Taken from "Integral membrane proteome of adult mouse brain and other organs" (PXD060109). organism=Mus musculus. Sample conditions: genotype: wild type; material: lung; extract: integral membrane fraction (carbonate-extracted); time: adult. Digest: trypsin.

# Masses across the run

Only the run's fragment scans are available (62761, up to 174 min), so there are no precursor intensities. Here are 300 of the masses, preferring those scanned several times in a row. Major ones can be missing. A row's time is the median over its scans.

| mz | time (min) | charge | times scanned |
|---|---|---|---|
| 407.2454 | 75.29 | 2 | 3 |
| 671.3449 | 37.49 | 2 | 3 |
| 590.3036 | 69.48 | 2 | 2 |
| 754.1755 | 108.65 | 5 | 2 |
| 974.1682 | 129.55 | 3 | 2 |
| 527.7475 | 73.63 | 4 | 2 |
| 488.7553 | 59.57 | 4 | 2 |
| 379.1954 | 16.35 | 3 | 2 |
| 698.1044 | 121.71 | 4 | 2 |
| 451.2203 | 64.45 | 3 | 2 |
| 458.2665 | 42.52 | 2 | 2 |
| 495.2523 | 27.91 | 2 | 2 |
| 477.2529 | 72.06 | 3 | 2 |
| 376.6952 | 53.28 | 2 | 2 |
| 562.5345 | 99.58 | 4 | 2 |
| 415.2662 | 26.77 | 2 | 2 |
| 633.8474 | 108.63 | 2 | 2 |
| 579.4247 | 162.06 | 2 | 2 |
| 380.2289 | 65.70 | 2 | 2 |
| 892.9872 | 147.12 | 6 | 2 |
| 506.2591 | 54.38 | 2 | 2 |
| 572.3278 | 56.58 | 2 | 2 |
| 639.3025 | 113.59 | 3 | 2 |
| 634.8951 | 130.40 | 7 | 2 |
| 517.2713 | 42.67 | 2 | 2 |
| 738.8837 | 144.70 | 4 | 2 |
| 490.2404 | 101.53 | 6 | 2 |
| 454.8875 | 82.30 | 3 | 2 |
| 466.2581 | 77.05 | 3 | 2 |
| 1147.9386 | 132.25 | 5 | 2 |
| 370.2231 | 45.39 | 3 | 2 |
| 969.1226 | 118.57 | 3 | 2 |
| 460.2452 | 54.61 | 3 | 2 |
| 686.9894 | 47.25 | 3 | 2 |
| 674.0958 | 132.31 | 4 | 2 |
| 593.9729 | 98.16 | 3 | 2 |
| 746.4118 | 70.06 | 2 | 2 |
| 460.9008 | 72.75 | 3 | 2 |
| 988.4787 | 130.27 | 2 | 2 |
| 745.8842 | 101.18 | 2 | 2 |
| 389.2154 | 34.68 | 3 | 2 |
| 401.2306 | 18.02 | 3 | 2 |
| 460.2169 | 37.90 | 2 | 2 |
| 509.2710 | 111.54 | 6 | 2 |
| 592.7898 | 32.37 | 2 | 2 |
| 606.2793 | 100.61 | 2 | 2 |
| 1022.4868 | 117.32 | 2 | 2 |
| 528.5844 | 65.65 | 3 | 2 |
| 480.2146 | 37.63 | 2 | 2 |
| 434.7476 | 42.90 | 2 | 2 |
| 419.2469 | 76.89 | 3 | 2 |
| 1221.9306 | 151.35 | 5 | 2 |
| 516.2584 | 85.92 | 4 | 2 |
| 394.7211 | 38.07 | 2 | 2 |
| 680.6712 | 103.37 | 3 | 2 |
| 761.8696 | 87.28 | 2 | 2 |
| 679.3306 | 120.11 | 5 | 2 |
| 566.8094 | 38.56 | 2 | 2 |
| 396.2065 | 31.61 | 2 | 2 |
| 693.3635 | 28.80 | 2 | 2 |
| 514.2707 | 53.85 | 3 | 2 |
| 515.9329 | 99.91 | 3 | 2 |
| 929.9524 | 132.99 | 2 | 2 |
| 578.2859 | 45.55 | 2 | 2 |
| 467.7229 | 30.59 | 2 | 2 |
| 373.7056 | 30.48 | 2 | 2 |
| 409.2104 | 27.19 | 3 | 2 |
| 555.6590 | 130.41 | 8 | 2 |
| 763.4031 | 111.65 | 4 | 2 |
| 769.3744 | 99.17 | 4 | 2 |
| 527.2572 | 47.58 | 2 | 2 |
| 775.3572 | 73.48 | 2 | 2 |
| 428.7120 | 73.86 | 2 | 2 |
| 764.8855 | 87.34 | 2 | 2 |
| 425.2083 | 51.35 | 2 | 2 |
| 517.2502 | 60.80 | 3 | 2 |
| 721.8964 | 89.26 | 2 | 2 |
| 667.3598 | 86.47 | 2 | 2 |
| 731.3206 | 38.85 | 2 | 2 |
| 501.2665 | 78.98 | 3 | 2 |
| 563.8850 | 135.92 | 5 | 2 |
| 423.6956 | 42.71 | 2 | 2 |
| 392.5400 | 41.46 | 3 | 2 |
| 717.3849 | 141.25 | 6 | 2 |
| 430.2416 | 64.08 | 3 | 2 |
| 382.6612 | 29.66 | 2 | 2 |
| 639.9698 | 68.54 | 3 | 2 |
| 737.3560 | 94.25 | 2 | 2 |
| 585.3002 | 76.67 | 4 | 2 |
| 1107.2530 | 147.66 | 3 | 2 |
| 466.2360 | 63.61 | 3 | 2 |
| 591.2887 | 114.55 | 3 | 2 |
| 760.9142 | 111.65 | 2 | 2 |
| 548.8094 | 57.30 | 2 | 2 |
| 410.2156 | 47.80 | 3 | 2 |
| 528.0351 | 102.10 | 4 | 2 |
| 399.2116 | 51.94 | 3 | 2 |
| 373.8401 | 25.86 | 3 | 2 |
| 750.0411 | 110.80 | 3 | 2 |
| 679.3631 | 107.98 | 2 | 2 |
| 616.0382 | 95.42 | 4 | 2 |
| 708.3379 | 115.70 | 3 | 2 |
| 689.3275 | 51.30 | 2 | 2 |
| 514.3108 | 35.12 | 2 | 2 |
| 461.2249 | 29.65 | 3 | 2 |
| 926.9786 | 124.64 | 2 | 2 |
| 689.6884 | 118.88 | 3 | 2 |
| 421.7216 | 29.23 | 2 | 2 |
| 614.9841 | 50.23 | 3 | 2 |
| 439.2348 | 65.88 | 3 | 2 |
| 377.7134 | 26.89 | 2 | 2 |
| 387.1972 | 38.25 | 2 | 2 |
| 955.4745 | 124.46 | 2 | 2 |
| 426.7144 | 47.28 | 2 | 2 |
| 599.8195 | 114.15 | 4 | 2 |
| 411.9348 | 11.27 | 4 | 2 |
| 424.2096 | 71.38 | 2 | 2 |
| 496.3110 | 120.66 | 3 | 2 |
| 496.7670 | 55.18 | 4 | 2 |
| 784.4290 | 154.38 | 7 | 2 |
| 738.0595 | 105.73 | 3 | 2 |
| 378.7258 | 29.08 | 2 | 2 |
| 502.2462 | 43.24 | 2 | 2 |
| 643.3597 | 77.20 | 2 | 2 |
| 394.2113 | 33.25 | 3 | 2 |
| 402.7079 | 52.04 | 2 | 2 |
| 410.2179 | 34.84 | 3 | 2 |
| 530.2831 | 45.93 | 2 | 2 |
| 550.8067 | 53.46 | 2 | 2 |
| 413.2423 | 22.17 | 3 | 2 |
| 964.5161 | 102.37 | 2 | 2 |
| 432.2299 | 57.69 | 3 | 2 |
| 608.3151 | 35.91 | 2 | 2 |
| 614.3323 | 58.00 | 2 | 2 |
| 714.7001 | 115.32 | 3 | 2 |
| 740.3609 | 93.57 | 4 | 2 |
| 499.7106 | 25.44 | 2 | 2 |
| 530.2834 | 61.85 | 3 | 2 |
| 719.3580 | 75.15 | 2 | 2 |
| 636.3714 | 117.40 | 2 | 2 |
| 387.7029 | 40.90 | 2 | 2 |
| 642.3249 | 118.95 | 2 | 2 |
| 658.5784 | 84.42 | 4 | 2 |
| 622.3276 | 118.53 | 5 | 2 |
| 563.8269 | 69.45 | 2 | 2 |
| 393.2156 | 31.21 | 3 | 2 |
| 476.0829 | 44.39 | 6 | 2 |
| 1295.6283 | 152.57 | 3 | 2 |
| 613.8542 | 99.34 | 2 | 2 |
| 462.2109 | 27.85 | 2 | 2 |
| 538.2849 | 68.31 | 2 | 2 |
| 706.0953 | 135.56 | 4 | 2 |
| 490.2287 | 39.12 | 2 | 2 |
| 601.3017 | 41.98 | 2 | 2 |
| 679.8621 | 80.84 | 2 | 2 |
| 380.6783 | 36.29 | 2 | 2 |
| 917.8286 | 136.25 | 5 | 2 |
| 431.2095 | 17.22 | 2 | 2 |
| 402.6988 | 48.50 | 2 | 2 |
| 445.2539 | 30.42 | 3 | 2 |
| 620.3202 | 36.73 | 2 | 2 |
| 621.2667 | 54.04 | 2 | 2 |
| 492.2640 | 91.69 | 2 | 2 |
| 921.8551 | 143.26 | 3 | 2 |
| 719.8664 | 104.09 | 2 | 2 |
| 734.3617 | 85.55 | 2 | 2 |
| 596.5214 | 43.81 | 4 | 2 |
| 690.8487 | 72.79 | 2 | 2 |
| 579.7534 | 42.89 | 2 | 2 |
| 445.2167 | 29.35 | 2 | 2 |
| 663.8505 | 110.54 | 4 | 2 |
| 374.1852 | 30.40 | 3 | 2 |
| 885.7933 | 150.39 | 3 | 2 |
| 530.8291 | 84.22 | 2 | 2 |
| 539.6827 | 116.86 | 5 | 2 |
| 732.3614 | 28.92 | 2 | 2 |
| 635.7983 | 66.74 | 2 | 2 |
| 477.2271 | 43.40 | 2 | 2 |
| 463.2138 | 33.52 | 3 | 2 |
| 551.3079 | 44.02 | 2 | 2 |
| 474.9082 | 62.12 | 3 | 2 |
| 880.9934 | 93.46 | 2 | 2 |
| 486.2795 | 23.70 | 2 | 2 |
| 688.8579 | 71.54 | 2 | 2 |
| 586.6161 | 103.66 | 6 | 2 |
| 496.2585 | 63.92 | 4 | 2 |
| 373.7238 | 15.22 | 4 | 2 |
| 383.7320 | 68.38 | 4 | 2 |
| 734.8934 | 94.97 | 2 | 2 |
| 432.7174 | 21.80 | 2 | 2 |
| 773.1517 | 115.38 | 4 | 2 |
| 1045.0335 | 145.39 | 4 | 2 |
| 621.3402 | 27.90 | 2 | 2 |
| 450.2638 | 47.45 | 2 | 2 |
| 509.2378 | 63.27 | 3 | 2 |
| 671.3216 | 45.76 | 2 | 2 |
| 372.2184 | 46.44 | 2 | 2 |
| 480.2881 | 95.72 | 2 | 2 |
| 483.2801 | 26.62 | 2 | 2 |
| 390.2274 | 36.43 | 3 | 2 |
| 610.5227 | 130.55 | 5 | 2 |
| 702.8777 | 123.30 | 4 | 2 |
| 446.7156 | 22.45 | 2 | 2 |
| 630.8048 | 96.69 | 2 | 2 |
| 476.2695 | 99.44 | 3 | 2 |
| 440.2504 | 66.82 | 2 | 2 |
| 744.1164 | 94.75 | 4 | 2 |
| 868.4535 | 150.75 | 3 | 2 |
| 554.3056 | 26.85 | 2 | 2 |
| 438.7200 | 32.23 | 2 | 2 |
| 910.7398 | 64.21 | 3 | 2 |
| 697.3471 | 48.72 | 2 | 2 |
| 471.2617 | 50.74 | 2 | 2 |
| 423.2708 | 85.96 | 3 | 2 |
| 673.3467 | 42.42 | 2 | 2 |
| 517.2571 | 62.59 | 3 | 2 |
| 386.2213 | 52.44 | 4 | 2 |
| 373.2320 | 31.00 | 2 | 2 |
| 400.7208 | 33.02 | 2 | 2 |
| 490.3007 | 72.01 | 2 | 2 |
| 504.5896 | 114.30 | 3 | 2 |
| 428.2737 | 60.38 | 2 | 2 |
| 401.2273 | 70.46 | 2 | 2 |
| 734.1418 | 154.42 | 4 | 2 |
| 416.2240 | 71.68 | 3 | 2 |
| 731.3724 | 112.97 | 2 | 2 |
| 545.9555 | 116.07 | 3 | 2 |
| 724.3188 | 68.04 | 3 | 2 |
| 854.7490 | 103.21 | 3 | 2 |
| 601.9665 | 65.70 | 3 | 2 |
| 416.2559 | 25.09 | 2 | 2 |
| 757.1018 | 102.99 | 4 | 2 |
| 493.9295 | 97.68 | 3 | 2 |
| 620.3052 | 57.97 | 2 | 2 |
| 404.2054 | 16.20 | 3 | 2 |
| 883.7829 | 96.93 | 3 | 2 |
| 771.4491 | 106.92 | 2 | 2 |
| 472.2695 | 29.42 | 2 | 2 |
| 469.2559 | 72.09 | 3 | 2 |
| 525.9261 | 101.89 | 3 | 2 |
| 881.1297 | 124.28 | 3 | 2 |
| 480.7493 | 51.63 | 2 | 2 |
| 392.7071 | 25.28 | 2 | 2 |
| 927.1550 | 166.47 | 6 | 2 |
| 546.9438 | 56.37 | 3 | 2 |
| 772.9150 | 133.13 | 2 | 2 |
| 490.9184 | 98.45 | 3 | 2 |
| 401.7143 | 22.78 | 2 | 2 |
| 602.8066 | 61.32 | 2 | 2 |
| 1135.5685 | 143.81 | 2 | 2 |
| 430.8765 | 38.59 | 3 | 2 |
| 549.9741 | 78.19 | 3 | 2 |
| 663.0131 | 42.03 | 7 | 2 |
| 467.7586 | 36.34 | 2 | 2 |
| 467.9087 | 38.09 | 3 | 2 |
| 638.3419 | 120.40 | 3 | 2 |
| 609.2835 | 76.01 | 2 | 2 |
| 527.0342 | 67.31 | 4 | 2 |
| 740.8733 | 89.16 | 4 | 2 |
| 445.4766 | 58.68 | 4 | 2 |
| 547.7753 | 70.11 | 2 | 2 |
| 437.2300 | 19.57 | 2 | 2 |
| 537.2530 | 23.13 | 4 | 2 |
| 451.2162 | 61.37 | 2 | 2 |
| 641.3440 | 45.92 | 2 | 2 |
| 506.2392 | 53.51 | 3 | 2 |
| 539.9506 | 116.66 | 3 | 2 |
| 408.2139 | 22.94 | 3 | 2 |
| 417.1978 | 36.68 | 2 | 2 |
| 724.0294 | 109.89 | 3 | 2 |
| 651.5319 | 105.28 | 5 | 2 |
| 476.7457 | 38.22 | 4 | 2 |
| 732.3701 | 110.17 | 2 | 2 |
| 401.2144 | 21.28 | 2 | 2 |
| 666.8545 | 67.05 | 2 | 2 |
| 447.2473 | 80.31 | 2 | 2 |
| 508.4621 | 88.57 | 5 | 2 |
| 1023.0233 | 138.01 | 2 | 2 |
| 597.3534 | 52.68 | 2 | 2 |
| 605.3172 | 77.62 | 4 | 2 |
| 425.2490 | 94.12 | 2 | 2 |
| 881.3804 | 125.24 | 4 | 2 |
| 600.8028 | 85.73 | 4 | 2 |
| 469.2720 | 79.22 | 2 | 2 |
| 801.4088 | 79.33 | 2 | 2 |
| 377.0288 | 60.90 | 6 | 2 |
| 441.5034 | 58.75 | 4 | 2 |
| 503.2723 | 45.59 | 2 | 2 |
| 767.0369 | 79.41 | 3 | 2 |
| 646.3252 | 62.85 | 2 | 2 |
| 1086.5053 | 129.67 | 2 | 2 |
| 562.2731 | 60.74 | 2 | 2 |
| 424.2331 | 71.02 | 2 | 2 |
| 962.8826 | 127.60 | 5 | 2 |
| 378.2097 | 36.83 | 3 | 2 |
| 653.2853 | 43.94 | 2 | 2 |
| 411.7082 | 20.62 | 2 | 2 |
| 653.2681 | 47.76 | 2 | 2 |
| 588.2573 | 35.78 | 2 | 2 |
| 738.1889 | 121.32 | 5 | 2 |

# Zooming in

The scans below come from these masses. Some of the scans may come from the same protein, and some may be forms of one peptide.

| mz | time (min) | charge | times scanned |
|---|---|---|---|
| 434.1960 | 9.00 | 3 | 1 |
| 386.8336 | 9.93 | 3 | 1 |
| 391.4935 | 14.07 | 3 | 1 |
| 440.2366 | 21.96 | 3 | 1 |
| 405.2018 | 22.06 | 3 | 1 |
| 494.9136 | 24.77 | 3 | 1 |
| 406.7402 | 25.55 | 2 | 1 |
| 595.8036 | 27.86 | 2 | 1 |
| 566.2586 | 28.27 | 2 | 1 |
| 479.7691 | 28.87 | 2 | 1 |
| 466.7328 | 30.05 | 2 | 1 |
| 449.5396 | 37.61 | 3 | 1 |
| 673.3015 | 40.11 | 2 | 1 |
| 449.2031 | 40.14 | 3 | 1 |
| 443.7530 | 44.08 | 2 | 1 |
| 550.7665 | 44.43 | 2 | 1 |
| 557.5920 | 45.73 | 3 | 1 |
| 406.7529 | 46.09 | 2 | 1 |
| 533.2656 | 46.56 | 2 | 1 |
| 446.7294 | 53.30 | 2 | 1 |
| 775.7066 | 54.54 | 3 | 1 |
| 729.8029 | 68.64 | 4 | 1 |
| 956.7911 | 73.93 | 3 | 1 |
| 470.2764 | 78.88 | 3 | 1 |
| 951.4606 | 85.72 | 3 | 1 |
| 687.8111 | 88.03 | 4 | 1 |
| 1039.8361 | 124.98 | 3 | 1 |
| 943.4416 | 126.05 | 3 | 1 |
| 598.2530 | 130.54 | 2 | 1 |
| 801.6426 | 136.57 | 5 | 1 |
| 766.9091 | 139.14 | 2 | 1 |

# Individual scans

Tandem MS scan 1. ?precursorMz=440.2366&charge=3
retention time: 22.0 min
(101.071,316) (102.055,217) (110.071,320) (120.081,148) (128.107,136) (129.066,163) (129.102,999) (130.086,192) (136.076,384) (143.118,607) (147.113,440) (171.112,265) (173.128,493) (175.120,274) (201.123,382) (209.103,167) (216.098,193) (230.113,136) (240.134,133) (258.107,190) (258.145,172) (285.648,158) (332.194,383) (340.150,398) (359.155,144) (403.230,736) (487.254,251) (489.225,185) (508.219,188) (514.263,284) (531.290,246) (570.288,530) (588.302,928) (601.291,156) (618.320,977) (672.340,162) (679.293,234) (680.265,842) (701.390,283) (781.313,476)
Candidate: KTQETLSQAGQK
Match confidence: 99%
Marked peaks: Q immonium 101.071 | E immonium 102.055 | AG internal 129.066 | y1-H2O 129.102 | y1-NH3 130.086 | y1 147.113 | LS-CO internal 173.128 | LS internal 201.123 | SQ internal 216.098 | TQ internal 230.113 | QE internal 258.107 | y2-NH3 258.145 | b5-H2O²⁺ 285.648 | y3 332.194 | TQE internal 359.155 | y4 403.230 | b4 487.254 | y5-NH3 514.263 | y5 531.290 | b5-H2O 570.288 | b5 588.302 | y6-NH3 601.291 | y6 618.320 | b6 701.390

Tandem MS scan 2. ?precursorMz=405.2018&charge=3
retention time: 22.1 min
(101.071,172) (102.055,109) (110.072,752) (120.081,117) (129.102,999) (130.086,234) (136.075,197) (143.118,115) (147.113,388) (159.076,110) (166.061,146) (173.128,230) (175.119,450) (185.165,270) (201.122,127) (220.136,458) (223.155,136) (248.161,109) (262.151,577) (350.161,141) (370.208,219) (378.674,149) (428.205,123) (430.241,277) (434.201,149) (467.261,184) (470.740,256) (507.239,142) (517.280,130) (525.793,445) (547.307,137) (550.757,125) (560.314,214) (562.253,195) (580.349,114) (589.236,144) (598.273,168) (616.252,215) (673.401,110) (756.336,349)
Candidate: LSSAVGHQGDSR
Match confidence: 99%
Marked peaks: Q immonium 101.071 | H immonium 110.072 | a2 173.128 | y1 175.119 | b2 201.122 | y2 262.151 | y6²⁺ 350.161 | y7²⁺ 378.674 | y8²⁺ 428.205 | y4 434.201 | y10²⁺ 507.239 | y11²⁺ 550.757 | y5 562.253 | y7 756.336

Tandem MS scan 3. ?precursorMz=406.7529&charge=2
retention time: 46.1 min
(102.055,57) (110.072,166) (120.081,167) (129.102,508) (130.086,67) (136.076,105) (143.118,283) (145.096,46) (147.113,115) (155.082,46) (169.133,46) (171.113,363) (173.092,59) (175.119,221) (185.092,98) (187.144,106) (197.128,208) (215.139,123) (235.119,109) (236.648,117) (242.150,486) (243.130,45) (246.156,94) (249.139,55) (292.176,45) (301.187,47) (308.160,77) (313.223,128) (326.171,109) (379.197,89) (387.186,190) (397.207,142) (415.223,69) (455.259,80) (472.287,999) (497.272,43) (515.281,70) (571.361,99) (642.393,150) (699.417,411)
Candidate: LGAVPVTR
Match confidence: 99%
Marked peaks: a2 143.118 | VP-CO internal 169.133 | b2 171.113 | y1 175.119 | VP internal 197.128 | y4²⁺ 236.648 | b3 242.150 | y4-NH3 455.259 | y4 472.287 | y5 571.361 | y6 642.393 | y7 699.417

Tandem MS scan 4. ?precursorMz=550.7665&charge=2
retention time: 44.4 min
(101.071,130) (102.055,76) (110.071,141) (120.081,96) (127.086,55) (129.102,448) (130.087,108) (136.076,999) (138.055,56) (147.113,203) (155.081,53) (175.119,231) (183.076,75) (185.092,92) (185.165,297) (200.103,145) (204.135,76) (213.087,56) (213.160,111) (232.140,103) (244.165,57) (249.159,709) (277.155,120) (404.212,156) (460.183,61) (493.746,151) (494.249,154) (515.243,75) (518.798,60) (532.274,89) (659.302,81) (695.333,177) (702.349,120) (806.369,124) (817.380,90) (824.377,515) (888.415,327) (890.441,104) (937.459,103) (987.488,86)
Candidate: YIEYQGAEK
Match confidence: 99%
Marked peaks: Q immonium 101.071 | E immonium 102.055 | y1-H2O 129.102 | y1-NH3 130.087 | Y immonium 136.076 | y1 147.113 | a2 249.159 | b2 277.155 | y4 404.212 | y5-NH3 515.243 | y5 532.274 | y6 695.333 | y7-H2O 806.369 | y7 824.377 | y8 937.459

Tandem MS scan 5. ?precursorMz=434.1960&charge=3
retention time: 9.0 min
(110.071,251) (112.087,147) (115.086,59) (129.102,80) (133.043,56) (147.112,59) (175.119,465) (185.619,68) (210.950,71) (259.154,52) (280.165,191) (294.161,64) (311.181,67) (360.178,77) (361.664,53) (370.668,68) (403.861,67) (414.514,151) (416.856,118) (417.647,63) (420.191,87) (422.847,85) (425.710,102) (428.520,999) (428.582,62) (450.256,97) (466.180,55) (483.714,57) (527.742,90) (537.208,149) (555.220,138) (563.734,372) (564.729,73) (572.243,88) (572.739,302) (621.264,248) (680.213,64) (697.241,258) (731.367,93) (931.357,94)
Candidate: RGRPHC[Carbamidomethyl]SC[Carbamidomethyl]DR
Match confidence: 99%
Marked peaks: H immonium 110.071 | R-NH3 immonium 112.087 | C(cam) immonium 133.043 | y1 175.119 | b3²⁺ 185.619 | b5-NH3²⁺ 294.161 | GRP internal 311.181 | y6²⁺ 417.647 | precursor-NH3³⁺ 428.520 | b4-NH3 450.256 | y7²⁺ 466.180 | y4 537.208 | b9-NH3²⁺ 555.220 | b9²⁺ 563.734 | y9²⁺ 572.739 | y5-NH3 680.213 | y5 697.241 | y7 931.357

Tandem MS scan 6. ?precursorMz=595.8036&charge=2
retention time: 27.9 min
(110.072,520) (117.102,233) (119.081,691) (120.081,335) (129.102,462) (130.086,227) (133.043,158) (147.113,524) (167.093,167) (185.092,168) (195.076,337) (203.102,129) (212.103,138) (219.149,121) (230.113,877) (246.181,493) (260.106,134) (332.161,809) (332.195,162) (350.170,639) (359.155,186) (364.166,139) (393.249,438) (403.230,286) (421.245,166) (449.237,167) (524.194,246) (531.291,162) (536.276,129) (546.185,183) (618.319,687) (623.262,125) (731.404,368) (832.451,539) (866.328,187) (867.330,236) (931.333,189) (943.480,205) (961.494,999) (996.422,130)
Relative to scan 1, the neutral mass is about 128.10 Da lighter. Shared peaks include that scan's y1, y3, y4, y5 and y6. Shifted by that mass: that scan's b4 to 359.155 (b3 here).
Candidate: TQETLSQAGQK
Match confidence: 99%
Marked peaks: y1-H2O 129.102 | y1-NH3 130.086 | y1 147.113 | b2-H2O 212.103 | b2 230.113 | y3 332.195 | b3 359.155 | y4 403.230 | y5 531.291 | y10-H2O²⁺ 536.276 | y6 618.319 | y7 731.404 | y8 832.451 | y9-H2O 943.480 | y9 961.494

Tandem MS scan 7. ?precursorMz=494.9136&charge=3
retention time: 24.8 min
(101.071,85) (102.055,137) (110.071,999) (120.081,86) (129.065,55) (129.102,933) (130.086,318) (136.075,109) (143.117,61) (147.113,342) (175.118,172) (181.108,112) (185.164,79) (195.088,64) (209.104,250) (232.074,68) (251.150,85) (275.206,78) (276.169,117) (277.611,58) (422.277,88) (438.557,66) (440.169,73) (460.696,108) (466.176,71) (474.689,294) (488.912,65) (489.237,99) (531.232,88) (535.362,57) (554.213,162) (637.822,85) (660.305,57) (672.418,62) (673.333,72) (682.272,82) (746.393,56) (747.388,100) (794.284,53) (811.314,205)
Candidate: HAC[Carbamidomethyl]ANQEHIFKK
Match confidence: 99%
Marked peaks: Q immonium 101.071 | E immonium 102.055 | H immonium 110.071 | F immonium 120.081 | y1-H2O 129.102 | y1-NH3 130.086 | y1 147.113 | a2 181.108 | b2 209.104 | AC[Carbamidomethyl] internal 232.074 | HI internal 251.150 | y2 275.206 | FK internal 276.169 | b5²⁺ 277.611 | y3 422.277 | b4 440.169 | b8-NH3²⁺ 466.176 | b8²⁺ 474.689 | precursor-H2O³⁺ 488.912 | precursor-NH3³⁺ 489.237 | b9²⁺ 531.232 | y4 535.362 | b5 554.213 | y10²⁺ 637.822 | b11-NH3²⁺ 660.305 | y5 672.418 | y11²⁺ 673.333 | b6 682.272 | b7-NH3 794.284 | b7 811.314

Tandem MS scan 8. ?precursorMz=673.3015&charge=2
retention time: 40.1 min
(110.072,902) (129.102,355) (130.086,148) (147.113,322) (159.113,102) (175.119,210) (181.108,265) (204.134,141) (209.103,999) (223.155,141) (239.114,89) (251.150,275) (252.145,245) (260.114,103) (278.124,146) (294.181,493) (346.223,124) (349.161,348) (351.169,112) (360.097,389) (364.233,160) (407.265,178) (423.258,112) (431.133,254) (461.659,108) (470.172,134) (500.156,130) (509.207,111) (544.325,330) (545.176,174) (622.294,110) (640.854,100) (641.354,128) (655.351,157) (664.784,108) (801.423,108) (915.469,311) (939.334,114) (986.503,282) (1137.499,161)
Candidate: HAC[Trioxidation]ANQEHIFK
Match confidence: 90%
Marked peaks: H immonium 110.072 | y1-H2O 129.102 | y1-NH3 130.086 | y1 147.113 | a2 181.108 | b2 209.103 | HI-CO internal 223.155 | HI internal 251.150 | y2 294.181 | b3 360.097 | y3 407.265 | b4 431.133 | b8-NH3²⁺ 461.659 | b8²⁺ 470.172 | NQEH internal 509.207 | y4 544.325 | b5 545.176 | y5-H2O 655.351 | precursor-NH3²⁺ 664.784 | y6 801.423 | y7 915.469 | b8 939.334 | y8 986.503 | y9 1137.499

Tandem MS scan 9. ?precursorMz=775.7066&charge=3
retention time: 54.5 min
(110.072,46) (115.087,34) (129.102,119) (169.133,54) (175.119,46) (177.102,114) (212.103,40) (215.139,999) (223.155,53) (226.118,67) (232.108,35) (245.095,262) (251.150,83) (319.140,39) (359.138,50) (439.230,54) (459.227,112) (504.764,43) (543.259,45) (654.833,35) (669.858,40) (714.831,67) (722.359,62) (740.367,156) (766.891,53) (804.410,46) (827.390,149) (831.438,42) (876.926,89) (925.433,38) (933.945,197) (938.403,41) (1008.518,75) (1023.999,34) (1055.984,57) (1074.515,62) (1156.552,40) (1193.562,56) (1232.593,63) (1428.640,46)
Candidate: KKPSEGEEEAASAGGPQVNPM[Oxidation]PV
Match confidence: 70%
Alternative assignments: KKPSEGEEEAASAGGPQVNP[Oxidation]MPV 20%
Marked peaks for the first candidate: b2²⁺ 129.102 | NP internal 212.103 | y2 215.139 | PQ internal 226.118 | PM[Oxidation] internal 245.095 | NPM[Oxidation] internal 359.138 | PQVN internal 439.230 | y4 459.227 | b10²⁺ 543.259 | b15²⁺ 714.831 | b17²⁺ 827.390 | b18²⁺ 876.926 | b19-NH3²⁺ 925.433 | b19²⁺ 933.945 | b21²⁺ 1055.984 | b11 1156.552

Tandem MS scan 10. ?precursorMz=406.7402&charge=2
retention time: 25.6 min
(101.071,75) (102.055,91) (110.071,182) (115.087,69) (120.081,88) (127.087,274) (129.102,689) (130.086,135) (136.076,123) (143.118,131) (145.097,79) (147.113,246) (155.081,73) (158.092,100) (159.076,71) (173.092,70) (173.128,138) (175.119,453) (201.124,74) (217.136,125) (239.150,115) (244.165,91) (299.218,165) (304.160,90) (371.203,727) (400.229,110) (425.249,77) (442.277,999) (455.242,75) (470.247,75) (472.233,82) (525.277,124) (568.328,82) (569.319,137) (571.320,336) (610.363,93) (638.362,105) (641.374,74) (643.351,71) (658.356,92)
Candidate: VRDPGLR
Match confidence: 90%
Marked peaks: y1-NH3 158.092 | y1 175.119 | b2-NH3 239.150 | b3 371.203 | y4-NH3 425.249 | y4 442.277 | b5 525.277 | a6 610.363 | b6 638.362

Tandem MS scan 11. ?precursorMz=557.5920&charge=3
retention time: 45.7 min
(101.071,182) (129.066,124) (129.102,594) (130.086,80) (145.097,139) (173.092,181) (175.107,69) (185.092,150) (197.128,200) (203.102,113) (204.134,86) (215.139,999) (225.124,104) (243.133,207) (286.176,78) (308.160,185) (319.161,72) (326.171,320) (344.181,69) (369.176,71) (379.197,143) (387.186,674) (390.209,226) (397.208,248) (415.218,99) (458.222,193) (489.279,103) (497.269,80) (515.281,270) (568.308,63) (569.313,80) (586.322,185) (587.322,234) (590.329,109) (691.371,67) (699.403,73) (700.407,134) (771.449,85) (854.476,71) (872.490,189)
Candidate: GAQC[Carbamidomethyl]AFGATC[Carbamidomethyl]TVKN[Deamidated]GK
Match confidence: 55%
Alternative assignments: another sequence or form 45%
Marked peaks: a2 101.071 | b2 129.066 | y1-H2O 129.102 | y1-NH3 130.086 | y2 204.134 | y3 319.161

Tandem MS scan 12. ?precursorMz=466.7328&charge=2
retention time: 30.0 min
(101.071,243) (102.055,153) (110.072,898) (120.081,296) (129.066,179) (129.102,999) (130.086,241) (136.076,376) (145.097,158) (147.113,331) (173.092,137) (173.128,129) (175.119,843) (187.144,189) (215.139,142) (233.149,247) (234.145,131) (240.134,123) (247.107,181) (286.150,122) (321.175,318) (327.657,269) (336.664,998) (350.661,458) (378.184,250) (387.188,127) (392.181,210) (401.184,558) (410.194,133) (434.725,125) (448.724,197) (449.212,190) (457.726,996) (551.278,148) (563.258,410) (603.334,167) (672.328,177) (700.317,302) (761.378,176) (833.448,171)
Candidate: ERNYHTL
Match confidence: 90%
Marked peaks: a1 102.055 | H immonium 110.072 | Y immonium 136.076 | y2-H2O 215.139 | y2 233.149 | b2 286.150 | b5²⁺ 350.661 | b6-H2O²⁺ 392.181 | b6²⁺ 401.184 | precursor-H2O²⁺ 457.726 | b4 563.258 | b5 700.317

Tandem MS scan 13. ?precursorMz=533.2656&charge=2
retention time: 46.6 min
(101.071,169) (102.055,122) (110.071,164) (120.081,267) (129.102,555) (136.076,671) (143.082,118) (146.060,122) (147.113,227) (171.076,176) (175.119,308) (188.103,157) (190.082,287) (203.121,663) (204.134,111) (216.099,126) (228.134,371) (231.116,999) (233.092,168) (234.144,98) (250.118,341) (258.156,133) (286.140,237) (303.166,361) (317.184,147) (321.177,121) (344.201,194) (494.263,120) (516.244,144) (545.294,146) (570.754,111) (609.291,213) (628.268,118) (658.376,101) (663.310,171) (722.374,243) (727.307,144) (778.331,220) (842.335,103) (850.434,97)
Candidate: NTQLDLM[Oxidation]SK
Match confidence: 90%
Marked peaks: Q immonium 101.071 | y1-H2O 129.102 | y1 147.113 | a2 188.103 | b2 216.099 | y2 234.144 | y3-CH4SO 317.184 | y4 494.263 | y5-CH4SO 545.294 | y5 609.291 | y6-CH4SO 658.376 | y6 722.374 | y7 850.434

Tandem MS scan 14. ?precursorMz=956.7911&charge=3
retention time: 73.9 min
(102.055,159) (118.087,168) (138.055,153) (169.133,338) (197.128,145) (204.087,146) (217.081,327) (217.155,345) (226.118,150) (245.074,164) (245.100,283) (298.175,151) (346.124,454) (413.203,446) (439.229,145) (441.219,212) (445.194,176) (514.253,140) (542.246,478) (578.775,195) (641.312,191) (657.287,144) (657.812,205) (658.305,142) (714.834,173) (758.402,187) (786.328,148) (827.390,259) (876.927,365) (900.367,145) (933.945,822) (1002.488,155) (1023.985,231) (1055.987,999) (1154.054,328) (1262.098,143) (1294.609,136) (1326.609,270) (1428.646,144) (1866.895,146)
Candidate: KKPSEGEEEAASAGGPQVNPM[Oxidation]PVTDEVV
Match confidence: 90%
Marked peaks: E immonium 102.055 | y1 118.087 | PV-CO internal 169.133 | PV internal 197.128 | SE internal 217.081 | y2 217.155 | PQ internal 226.118 | PVT internal 298.175 | TDE internal 346.124 | PVTD internal 413.203 | PQVN internal 439.229 | PM[Oxidation]PV internal 441.219 | VTDE internal 445.194 | PVTDE internal 542.246 | b11²⁺ 578.775 | PVTDEV internal 641.312 | PM[Oxidation]PVTD internal 657.287 | b13²⁺ 657.812 | b15²⁺ 714.834 | y7 758.402 | b17²⁺ 827.390 | b18²⁺ 876.927 | b19²⁺ 933.945 | y9 1002.488 | b21²⁺ 1055.987 | b23²⁺ 1154.054 | b25²⁺ 1262.098 | b26²⁺ 1326.609 | b15 1428.646 | b19 1866.895

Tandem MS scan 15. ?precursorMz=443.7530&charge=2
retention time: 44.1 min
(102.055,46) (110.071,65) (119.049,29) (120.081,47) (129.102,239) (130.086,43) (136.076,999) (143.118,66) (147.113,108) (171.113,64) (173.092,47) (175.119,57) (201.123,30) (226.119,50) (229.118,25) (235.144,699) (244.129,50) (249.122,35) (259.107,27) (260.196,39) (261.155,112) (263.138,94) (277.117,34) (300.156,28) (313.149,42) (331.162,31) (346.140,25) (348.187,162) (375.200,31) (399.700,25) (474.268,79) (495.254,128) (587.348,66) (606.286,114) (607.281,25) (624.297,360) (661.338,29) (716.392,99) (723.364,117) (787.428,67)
Candidate: VAEIVAER
Match confidence: 90%
Marked peaks: E immonium 102.055 | a2 143.118 | b2 171.113 | y1 175.119 | b3 300.156 | y3 375.200 | y4 474.268 | y5 587.348 | y6 716.392 | y7 787.428

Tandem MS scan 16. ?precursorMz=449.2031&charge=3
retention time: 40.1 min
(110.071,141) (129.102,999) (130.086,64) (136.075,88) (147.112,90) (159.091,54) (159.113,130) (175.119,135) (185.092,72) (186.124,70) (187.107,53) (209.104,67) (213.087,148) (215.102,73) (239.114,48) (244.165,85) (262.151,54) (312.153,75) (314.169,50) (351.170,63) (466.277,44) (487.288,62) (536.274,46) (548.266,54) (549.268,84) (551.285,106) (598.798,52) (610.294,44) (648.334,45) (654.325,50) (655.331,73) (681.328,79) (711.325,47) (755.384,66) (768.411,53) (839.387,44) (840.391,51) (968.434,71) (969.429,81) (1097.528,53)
Candidate: HAC[Trioxidation]ANQEHIFK
Match confidence: 35%
Alternative assignments: another sequence or form 65%
Marked peaks: H immonium 110.071 | y1-H2O 129.102 | y1-NH3 130.086 | y1 147.112 | b2 209.104

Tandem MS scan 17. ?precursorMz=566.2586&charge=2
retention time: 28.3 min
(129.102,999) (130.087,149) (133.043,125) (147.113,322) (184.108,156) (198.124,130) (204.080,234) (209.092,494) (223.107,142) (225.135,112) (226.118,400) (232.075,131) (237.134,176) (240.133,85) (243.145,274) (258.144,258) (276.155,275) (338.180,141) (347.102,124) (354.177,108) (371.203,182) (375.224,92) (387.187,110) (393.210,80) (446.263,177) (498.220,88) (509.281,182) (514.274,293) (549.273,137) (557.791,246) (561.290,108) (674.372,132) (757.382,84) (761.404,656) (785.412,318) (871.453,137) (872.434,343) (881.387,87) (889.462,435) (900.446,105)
Candidate: C[Carbamidomethyl]ADPQDQVAK
Match confidence: 90%
Marked peaks: y1-H2O 129.102 | y1-NH3 130.087 | a1 133.043 | y1 147.113 | a2 204.080 | b2 232.075 | b3 347.102 | y7²⁺ 393.210 | y7 785.412 | y8 900.446
Likely co-fragmented peptide: NKQSLDAVEK, charge 2, m/z 566.30; its peaks: b2 243.145 | y2 276.155 | b3 371.203 | y3 375.224 | y4 446.263 | y5 561.290 | y6 674.372 | b7 757.382 | y7 761.404 | y8 889.462

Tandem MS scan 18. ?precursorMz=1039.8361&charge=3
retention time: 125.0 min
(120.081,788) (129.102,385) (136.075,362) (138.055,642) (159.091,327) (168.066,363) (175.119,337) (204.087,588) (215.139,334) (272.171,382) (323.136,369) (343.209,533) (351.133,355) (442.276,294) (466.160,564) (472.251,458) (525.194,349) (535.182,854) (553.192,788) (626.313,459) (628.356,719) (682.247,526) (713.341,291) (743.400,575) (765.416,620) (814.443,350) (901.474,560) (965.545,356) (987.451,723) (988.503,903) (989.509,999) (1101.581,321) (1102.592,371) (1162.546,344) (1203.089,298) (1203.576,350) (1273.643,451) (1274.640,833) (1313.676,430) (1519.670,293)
Candidate: [Gln->pyro-Glu]-QKTGLDSPTGFDSSDITANSFTVHWVAPR
Match confidence: 90%
Marked peaks: F immonium 120.081 | W immonium 159.091 | y1 175.119 | y2 272.171 | y3 343.209 | y4 442.276 | b6 626.313 | y5 628.356 | b7 713.341 | y6 765.416 | y22²⁺ 1203.089 | y11 1313.676 | b15 1519.670

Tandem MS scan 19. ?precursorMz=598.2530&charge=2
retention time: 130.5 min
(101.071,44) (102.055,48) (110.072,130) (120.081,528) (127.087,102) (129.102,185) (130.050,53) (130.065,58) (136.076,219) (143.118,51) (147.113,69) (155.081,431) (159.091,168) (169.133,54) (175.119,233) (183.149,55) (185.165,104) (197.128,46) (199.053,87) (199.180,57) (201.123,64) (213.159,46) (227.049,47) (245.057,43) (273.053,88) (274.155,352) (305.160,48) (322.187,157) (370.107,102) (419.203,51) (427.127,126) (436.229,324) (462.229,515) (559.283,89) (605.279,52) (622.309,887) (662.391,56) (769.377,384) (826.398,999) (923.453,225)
Candidate: C[Pyro-carbamidomethyl]EPGFWNFR
Match confidence: 75%
Alternative assignments: another sequence or form 25%
Marked peaks: E immonium 102.055 | F immonium 120.081 | PG-CO internal 127.087 | PG internal 155.081 | W immonium 159.091 | y1 175.119 | a2 245.057 | b2 273.053 | y2-NH3 305.160 | y2 322.187 | b3 370.107 | y3-NH3 419.203 | b4 427.127 | y3 436.229 | y7²⁺ 462.229 | y4-NH3 605.279 | y4 622.309 | y5 769.377 | y6 826.398 | y7 923.453

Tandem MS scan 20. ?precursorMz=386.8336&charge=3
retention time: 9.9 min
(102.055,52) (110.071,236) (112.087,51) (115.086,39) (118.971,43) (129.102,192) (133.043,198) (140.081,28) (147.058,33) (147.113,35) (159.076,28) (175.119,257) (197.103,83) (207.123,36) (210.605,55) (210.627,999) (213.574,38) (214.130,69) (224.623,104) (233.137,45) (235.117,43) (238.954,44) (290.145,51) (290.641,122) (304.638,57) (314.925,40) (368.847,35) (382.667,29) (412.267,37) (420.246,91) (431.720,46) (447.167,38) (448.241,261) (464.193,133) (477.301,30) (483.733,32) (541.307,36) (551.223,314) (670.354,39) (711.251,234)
Candidate: GRPHC[Carbamidomethyl]SC[Propionamide]DR
Match confidence: 90%
Marked peaks: H immonium 110.071 | R-NH3 immonium 112.087 | C(cam) immonium 133.043 | y1 175.119 | b2-NH3 197.103 | PH-CO internal 207.123 | b2 214.130 | b4²⁺ 224.623 | PH internal 235.117 | y2 290.145 | b5²⁺ 304.638 | a4 420.246 | y3-NH3 447.167 | b4 448.241 | y3 464.193 | y4 551.223 | y5 711.251

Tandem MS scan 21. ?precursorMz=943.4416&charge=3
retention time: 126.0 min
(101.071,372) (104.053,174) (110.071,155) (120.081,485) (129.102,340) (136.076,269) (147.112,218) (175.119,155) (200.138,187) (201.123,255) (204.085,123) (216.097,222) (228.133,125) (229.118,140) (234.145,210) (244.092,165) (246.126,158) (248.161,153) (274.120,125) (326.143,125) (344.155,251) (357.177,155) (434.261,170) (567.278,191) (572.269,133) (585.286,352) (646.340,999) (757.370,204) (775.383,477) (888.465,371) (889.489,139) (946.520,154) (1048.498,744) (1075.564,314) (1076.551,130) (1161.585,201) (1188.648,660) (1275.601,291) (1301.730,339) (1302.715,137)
Against scan 13, this peptide measures about 1762.79 Da heavier. Shared peaks include that scan's b2, y1 and y2.
Candidate: NTQLDLMSKEDFMNIC[Carbamidomethyl]IEPDTVSK
Match confidence: 99%
Marked peaks: Q immonium 101.071 | M immonium 104.053 | F immonium 120.081 | y1-H2O 129.102 | y1 147.112 | NI-CO internal 200.138 | TV internal 201.123 | b2 216.097 | NI internal 228.133 | LD internal 229.118 | y2 234.145 | IC[Carbamidomethyl]-CO internal 246.126 | IC[Carbamidomethyl] internal 274.120 | b3-H2O 326.143 | b3 344.155 | QLD internal 357.177 | y4 434.261 | b5 572.269 | y6 646.340 | y7-H2O 757.370 | y7 775.383 | y8 888.465 | y9 1048.498 | y10 1161.585 | b11 1275.601

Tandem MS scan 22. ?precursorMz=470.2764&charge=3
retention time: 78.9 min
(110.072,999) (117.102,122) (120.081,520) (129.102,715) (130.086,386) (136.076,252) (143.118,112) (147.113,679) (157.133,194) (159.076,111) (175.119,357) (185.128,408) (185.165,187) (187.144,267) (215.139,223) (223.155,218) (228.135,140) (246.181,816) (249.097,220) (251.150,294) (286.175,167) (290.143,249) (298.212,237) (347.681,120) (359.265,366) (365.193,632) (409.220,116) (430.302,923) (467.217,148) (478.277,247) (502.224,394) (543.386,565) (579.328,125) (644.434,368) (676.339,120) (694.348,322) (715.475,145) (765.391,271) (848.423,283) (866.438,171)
Candidate: VQHITDATLAIVK
Match confidence: 99%
Marked peaks: H immonium 110.072 | y1-H2O 129.102 | y1-NH3 130.086 | y1 147.113 | LA-CO internal 157.133 | LA internal 185.128 | IT-CO internal 187.144 | IT internal 215.139 | HI-CO internal 223.155 | b2 228.135 | y2 246.181 | HI internal 251.150 | ATL internal 286.175 | LAI internal 298.212 | b6²⁺ 347.681 | y3 359.265 | b3 365.193 | y4 430.302 | b4 478.277 | y5 543.386 | b5 579.328 | y6 644.434 | b6-H2O 676.339 | b6 694.348 | y7 715.475 | b7 765.391 | b8-H2O 848.423 | b8 866.438

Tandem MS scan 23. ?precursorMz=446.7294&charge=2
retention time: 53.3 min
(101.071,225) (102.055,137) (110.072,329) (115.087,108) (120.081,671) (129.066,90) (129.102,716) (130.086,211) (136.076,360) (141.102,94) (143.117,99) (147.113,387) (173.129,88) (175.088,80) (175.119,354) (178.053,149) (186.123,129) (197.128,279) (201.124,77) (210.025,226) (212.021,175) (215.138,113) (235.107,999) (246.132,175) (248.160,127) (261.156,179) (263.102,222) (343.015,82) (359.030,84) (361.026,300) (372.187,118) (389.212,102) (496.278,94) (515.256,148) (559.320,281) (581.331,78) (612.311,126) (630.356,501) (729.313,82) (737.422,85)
Candidate: DFAGIQGGK
Match confidence: 99%
Marked peaks: Q immonium 101.071 | F immonium 120.081 | AG internal 129.066 | y1-H2O 129.102 | y1-NH3 130.086 | y1 147.113 | y2-H2O 186.123 | a2 235.107 | y3 261.156 | b2 263.102 | y4-NH3 372.187 | y4 389.212 | y6 559.320 | y7 630.356 | b8-NH3 729.313

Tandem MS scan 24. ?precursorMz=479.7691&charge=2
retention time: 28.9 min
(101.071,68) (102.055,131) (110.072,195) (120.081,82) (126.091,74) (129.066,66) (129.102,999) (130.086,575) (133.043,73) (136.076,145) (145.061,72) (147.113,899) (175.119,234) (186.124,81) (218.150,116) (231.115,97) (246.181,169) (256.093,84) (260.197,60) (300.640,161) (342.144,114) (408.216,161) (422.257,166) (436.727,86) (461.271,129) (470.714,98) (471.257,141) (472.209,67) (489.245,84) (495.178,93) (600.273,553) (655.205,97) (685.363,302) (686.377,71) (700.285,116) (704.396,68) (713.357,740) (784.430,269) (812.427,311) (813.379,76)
Candidate: DREAQLVK
Match confidence: 98%
Marked peaks: Q immonium 101.071 | E immonium 102.055 | y1-H2O 129.102 | y1-NH3 130.086 | y1 147.113 | y2 246.181 | b5²⁺ 300.640 | y7²⁺ 422.257 | precursor-NH3²⁺ 471.257 | b5 600.273 | a6 685.363 | b6 713.357 | a7 784.430 | b7 812.427

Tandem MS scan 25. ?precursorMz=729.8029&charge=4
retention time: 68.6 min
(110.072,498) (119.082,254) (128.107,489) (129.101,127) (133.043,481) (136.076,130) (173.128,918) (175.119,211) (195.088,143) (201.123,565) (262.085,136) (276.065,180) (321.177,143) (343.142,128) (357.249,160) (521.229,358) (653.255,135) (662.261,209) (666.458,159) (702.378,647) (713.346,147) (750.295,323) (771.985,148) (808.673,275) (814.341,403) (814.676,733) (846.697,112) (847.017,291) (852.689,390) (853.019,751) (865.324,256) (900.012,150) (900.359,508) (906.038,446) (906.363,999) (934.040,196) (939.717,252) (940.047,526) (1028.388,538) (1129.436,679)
Candidate: VTC[Carbamidomethyl]DGAYRPVC[Carbamidomethyl]AQDGHTYDNDC[Carbamidomethyl]WR
Match confidence: 90%
Marked peaks: H immonium 110.072 | C(cam) immonium 133.043 | Y immonium 136.076 | a2 173.128 | y1 175.119 | GH internal 195.088 | b2 201.123 | TC[Carbamidomethyl] internal 262.085 | C[Carbamidomethyl]D internal 276.065 | b3-H2O 343.142 | y3 521.229 | y10-H2O²⁺ 653.255 | y10²⁺ 662.261 | y5 750.295 | y20³⁺ 814.341 | y20³⁺ isotope 814.676 | y21³⁺ 852.689 | y21³⁺ isotope 853.019 | y6 865.324 | y22³⁺ 906.038 | y23³⁺ 939.717 | y23³⁺ isotope 940.047 | y7 1028.388 | y8 1129.436

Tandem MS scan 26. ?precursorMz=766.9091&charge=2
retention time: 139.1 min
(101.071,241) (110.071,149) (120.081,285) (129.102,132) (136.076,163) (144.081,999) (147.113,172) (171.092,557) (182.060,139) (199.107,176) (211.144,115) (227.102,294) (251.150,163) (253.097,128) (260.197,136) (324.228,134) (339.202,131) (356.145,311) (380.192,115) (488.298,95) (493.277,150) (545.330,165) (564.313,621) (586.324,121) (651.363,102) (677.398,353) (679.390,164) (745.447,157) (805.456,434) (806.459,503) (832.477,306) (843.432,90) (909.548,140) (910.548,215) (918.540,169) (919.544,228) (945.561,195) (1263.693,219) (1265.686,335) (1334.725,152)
Candidate: unidentified
Several fragments fit a peptide of similar m/z: HLEIAIQLLPEEPLLYYLK, charge 3, m/z 765.77; its peaks: y1 147.113 | b2 251.150 | y2 260.197 | b3 380.192 | b4 493.277 | b5 564.313 | y4 586.324 | b6 677.398 | b7 805.456 | y7 909.548 | b8 918.540

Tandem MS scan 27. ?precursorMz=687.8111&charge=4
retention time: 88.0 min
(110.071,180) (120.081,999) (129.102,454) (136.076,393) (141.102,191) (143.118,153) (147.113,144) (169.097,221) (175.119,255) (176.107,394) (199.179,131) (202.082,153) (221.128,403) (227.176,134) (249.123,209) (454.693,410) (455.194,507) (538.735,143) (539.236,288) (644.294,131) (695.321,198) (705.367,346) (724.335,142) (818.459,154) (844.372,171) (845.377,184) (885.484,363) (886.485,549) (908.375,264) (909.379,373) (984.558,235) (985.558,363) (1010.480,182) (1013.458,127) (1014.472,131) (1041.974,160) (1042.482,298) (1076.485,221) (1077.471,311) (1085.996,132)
Candidate: FTNSESPTSYSHM[Oxidation]DSDKLSGLWSR
Match confidence: 60%
Alternative assignments: another sequence or form 40%
Marked peaks: H immonium 110.071 | F immonium 120.081 | Y immonium 136.076 | y1 175.119 | a2 221.128 | b2 249.123 | y6 705.367 | y7 818.459 | y18²⁺ 1041.974 | y18²⁺ isotope 1042.482 | y19-H2O²⁺ 1076.485

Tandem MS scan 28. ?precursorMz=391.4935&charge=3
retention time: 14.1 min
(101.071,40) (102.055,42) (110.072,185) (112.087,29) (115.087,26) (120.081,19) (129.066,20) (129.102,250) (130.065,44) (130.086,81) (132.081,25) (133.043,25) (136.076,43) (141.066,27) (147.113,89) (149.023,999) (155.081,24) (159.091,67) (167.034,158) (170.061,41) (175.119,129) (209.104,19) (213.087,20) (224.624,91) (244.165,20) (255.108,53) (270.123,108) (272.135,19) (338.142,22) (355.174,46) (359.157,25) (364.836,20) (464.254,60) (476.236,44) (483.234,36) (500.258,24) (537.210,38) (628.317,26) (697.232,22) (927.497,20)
Candidate: [Formyl]-GRPHC[Carbamidomethyl]SC[Carbamidomethyl]DR
Match confidence: 30%
Alternative assignments: another sequence or form 70%
Marked peaks: H immonium 110.072 | R-NH3 immonium 112.087 | C(cam) immonium 133.043 | y1 175.119 | y2-H2O 272.135 | b4 476.236 | y4 537.210 | y5 697.232

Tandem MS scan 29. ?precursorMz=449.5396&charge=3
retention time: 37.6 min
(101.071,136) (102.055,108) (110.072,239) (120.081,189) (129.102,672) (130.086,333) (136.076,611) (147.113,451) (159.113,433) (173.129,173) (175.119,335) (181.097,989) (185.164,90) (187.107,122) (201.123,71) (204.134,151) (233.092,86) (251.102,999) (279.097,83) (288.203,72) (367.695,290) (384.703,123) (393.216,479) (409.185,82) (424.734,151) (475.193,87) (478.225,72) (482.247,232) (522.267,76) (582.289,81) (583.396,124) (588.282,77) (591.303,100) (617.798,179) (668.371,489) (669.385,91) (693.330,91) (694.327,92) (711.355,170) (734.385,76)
Candidate: not identified

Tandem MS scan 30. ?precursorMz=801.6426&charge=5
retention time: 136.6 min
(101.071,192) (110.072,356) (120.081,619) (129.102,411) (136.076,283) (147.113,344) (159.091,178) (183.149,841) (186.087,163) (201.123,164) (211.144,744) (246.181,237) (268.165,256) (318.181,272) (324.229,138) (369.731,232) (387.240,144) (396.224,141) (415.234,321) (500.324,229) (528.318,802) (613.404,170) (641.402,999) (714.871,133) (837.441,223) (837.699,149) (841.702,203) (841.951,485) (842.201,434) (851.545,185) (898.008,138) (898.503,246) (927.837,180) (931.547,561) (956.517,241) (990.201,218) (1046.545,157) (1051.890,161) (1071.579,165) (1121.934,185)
Candidate: IPIGFIPLGQTSSLSHTLFAESGNKVQHITDATLAIVK
Match confidence: 90%
Marked peaks: Q immonium 101.071 | H immonium 110.072 | F immonium 120.081 | y1-H2O 129.102 | y1 147.113 | a2 183.149 | GQ internal 186.087 | SL internal 201.123 | b2 211.144 | y2 246.181 | PIG internal 268.165 | IGF internal 318.181 | b3 324.229 | PLGQ internal 396.224 | PIGF internal 415.234 | a5 500.324 | b5 528.318 | a6 613.404 | b6 641.402 | b8 851.545 | y17²⁺ 898.008 | y17²⁺ isotope 898.503 | y9 931.547 | y27³⁺ 956.517 | y28³⁺ 990.201 | y30³⁺ 1051.890 | y20²⁺ 1071.579 | y32³⁺ 1121.934

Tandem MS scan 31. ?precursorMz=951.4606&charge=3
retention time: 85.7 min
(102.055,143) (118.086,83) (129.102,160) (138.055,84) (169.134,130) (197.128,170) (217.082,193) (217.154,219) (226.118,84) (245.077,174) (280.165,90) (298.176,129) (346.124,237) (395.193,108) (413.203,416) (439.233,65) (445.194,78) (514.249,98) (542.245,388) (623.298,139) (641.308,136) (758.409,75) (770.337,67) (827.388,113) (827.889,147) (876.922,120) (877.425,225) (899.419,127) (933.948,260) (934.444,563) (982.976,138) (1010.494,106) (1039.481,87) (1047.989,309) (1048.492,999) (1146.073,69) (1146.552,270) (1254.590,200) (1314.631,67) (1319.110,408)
Against scan 14, this peptide measures about 15.99 Da lighter. The peaks in common include that scan's b17²⁺, b18²⁺, b19²⁺, y1 and y2. Moved by the same mass, divided by the ion's charge: that scan's b21²⁺ to 1047.989.
Candidate: KKPSEGEEEAASAGGPQVNPMPVTDEVV
Match confidence: 90%
Marked peaks: E immonium 102.055 | y1 118.086 | b2²⁺ 129.102 | y2 217.154 | b17²⁺ 827.388 | b17²⁺ isotope 827.889 | b18²⁺ 876.922 | b18²⁺ isotope 877.425 | b19²⁺ 933.948 | b19²⁺ isotope 934.444 | b21-NH3²⁺ 1039.481 | b21²⁺ 1047.989

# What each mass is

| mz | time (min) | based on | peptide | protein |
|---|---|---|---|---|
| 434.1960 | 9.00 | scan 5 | RGRPHC[Carbamidomethyl]SC[Carbamidomethyl]DR | Agrn |
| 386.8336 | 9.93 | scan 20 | GRPHC[Carbamidomethyl]SC[Propionamide]DR | Agrn |
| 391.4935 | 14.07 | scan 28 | [Formyl]-GRPHC[Carbamidomethyl]SC[Carbamidomethyl]DR (only a guess) | Agrn, if the peptide is right |
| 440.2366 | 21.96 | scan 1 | KTQETLSQAGQK | Tpd52l2 |
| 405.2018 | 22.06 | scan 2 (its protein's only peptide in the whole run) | LSSAVGHQGDSR | Abca6 (rests on one peptide) |
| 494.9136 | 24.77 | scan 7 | HAC[Carbamidomethyl]ANQEHIFKK | Agrn |
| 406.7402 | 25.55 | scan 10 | VRDPGLR | Agk |
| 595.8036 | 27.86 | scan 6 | TQETLSQAGQK | Tpd52l2 |
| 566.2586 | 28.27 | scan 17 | C[Carbamidomethyl]ADPQDQVAK | Gimap1 |
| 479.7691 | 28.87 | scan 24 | DREAQLVK | Slc12a6 (or a close relative) |
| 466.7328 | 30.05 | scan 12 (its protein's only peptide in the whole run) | ERNYHTL | Cd164 (rests on one peptide) |
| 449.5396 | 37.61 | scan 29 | no label | - |
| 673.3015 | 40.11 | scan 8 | HAC[Trioxidation]ANQEHIFK | Agrn |
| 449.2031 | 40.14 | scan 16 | HAC[Trioxidation]ANQEHIFK (only a guess) | Agrn, if the peptide is right |
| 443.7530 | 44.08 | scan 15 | VAEIVAER | Gimap1 |
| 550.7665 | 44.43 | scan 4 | YIEYQGAEK | Slc12a6 (or a close relative) |
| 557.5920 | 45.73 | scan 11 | GAQC[Carbamidomethyl]AFGATC[Carbamidomethyl]TVKN[Deamidated]GK (uncertain) | Agrn, if the peptide is right |
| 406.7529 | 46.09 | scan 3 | LGAVPVTR | Gimap1 |
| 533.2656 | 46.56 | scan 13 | NTQLDLM[Oxidation]SK | Agk |
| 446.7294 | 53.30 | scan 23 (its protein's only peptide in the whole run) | DFAGIQGGK | Sarg (rests on one peptide) |
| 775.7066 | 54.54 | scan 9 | KKPSEGEEEAASAGGPQVNPM[Oxidation]PV (site uncertain) | Cyba |
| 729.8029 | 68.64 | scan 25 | VTC[Carbamidomethyl]DGAYRPVC[Carbamidomethyl]AQDGHTYDNDC[Carbamidomethyl]WR | Agrn |
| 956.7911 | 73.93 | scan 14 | KKPSEGEEEAASAGGPQVNPM[Oxidation]PVTDEVV | Cyba |
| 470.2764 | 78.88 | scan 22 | VQHITDATLAIVK | Agk |
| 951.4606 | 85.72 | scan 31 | KKPSEGEEEAASAGGPQVNPMPVTDEVV | Cyba |
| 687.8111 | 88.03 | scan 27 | FTNSESPTSYSHM[Oxidation]DSDKLSGLWSR (uncertain) | Tor1aip2, if the peptide is right |
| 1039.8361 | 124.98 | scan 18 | [Gln->pyro-Glu]-QKTGLDSPTGFDSSDITANSFTVHWVAPR | Fn1 |
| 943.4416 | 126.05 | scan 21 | NTQLDLMSKEDFMNIC[Carbamidomethyl]IEPDTVSK | Agk |
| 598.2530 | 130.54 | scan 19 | C[Pyro-carbamidomethyl]EPGFWNFR (uncertain) | Agrn, if the peptide is right |
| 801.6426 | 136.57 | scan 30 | IPIGFIPLGQTSSLSHTLFAESGNKVQHITDATLAIVK | Agk |
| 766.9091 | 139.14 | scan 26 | no label | - |

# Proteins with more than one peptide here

- Scans 1 and 6: 2 peptides of Tumor protein D54 (Tpd52l2, Q9CYZ2). These scans cover residues 128-139 of its 220 residues.
- Scans 3, 15 and 17: 3 peptides of GTPase IMAP family member 1 (Gimap1, P70224). These scans cover residues 33-40 and 209-226 of its 277 residues.
- Scans 4 and 24: 2 peptides of Solute carrier family 12 member 6 (Slc12a6, Q924N4). These scans cover residues 716-724 and 1012-1019 of its 1150 residues. Each could also come from a close relative.
- Scans 5, 7, 8, 20 and 25: 5 peptides of Agrin (Agrn, A2ASQ1). These scans cover residues 196-207 and 304-337 of its 1950 residues. Scans 11, 16, 19 and 28 may belong here too.
- Scans 9, 14 and 31: 2 peptides of Cytochrome b-245 light chain (Cyba, Q61462). These scans cover residues 165-192 of its 192 residues.
- Scans 10, 13, 21, 22 and 30: 5 peptides of Acylglycerol kinase, mitochondrial (Agk, Q9ESW4). These scans cover residues 147-184, 318-341 and 352-358 of its 421 residues.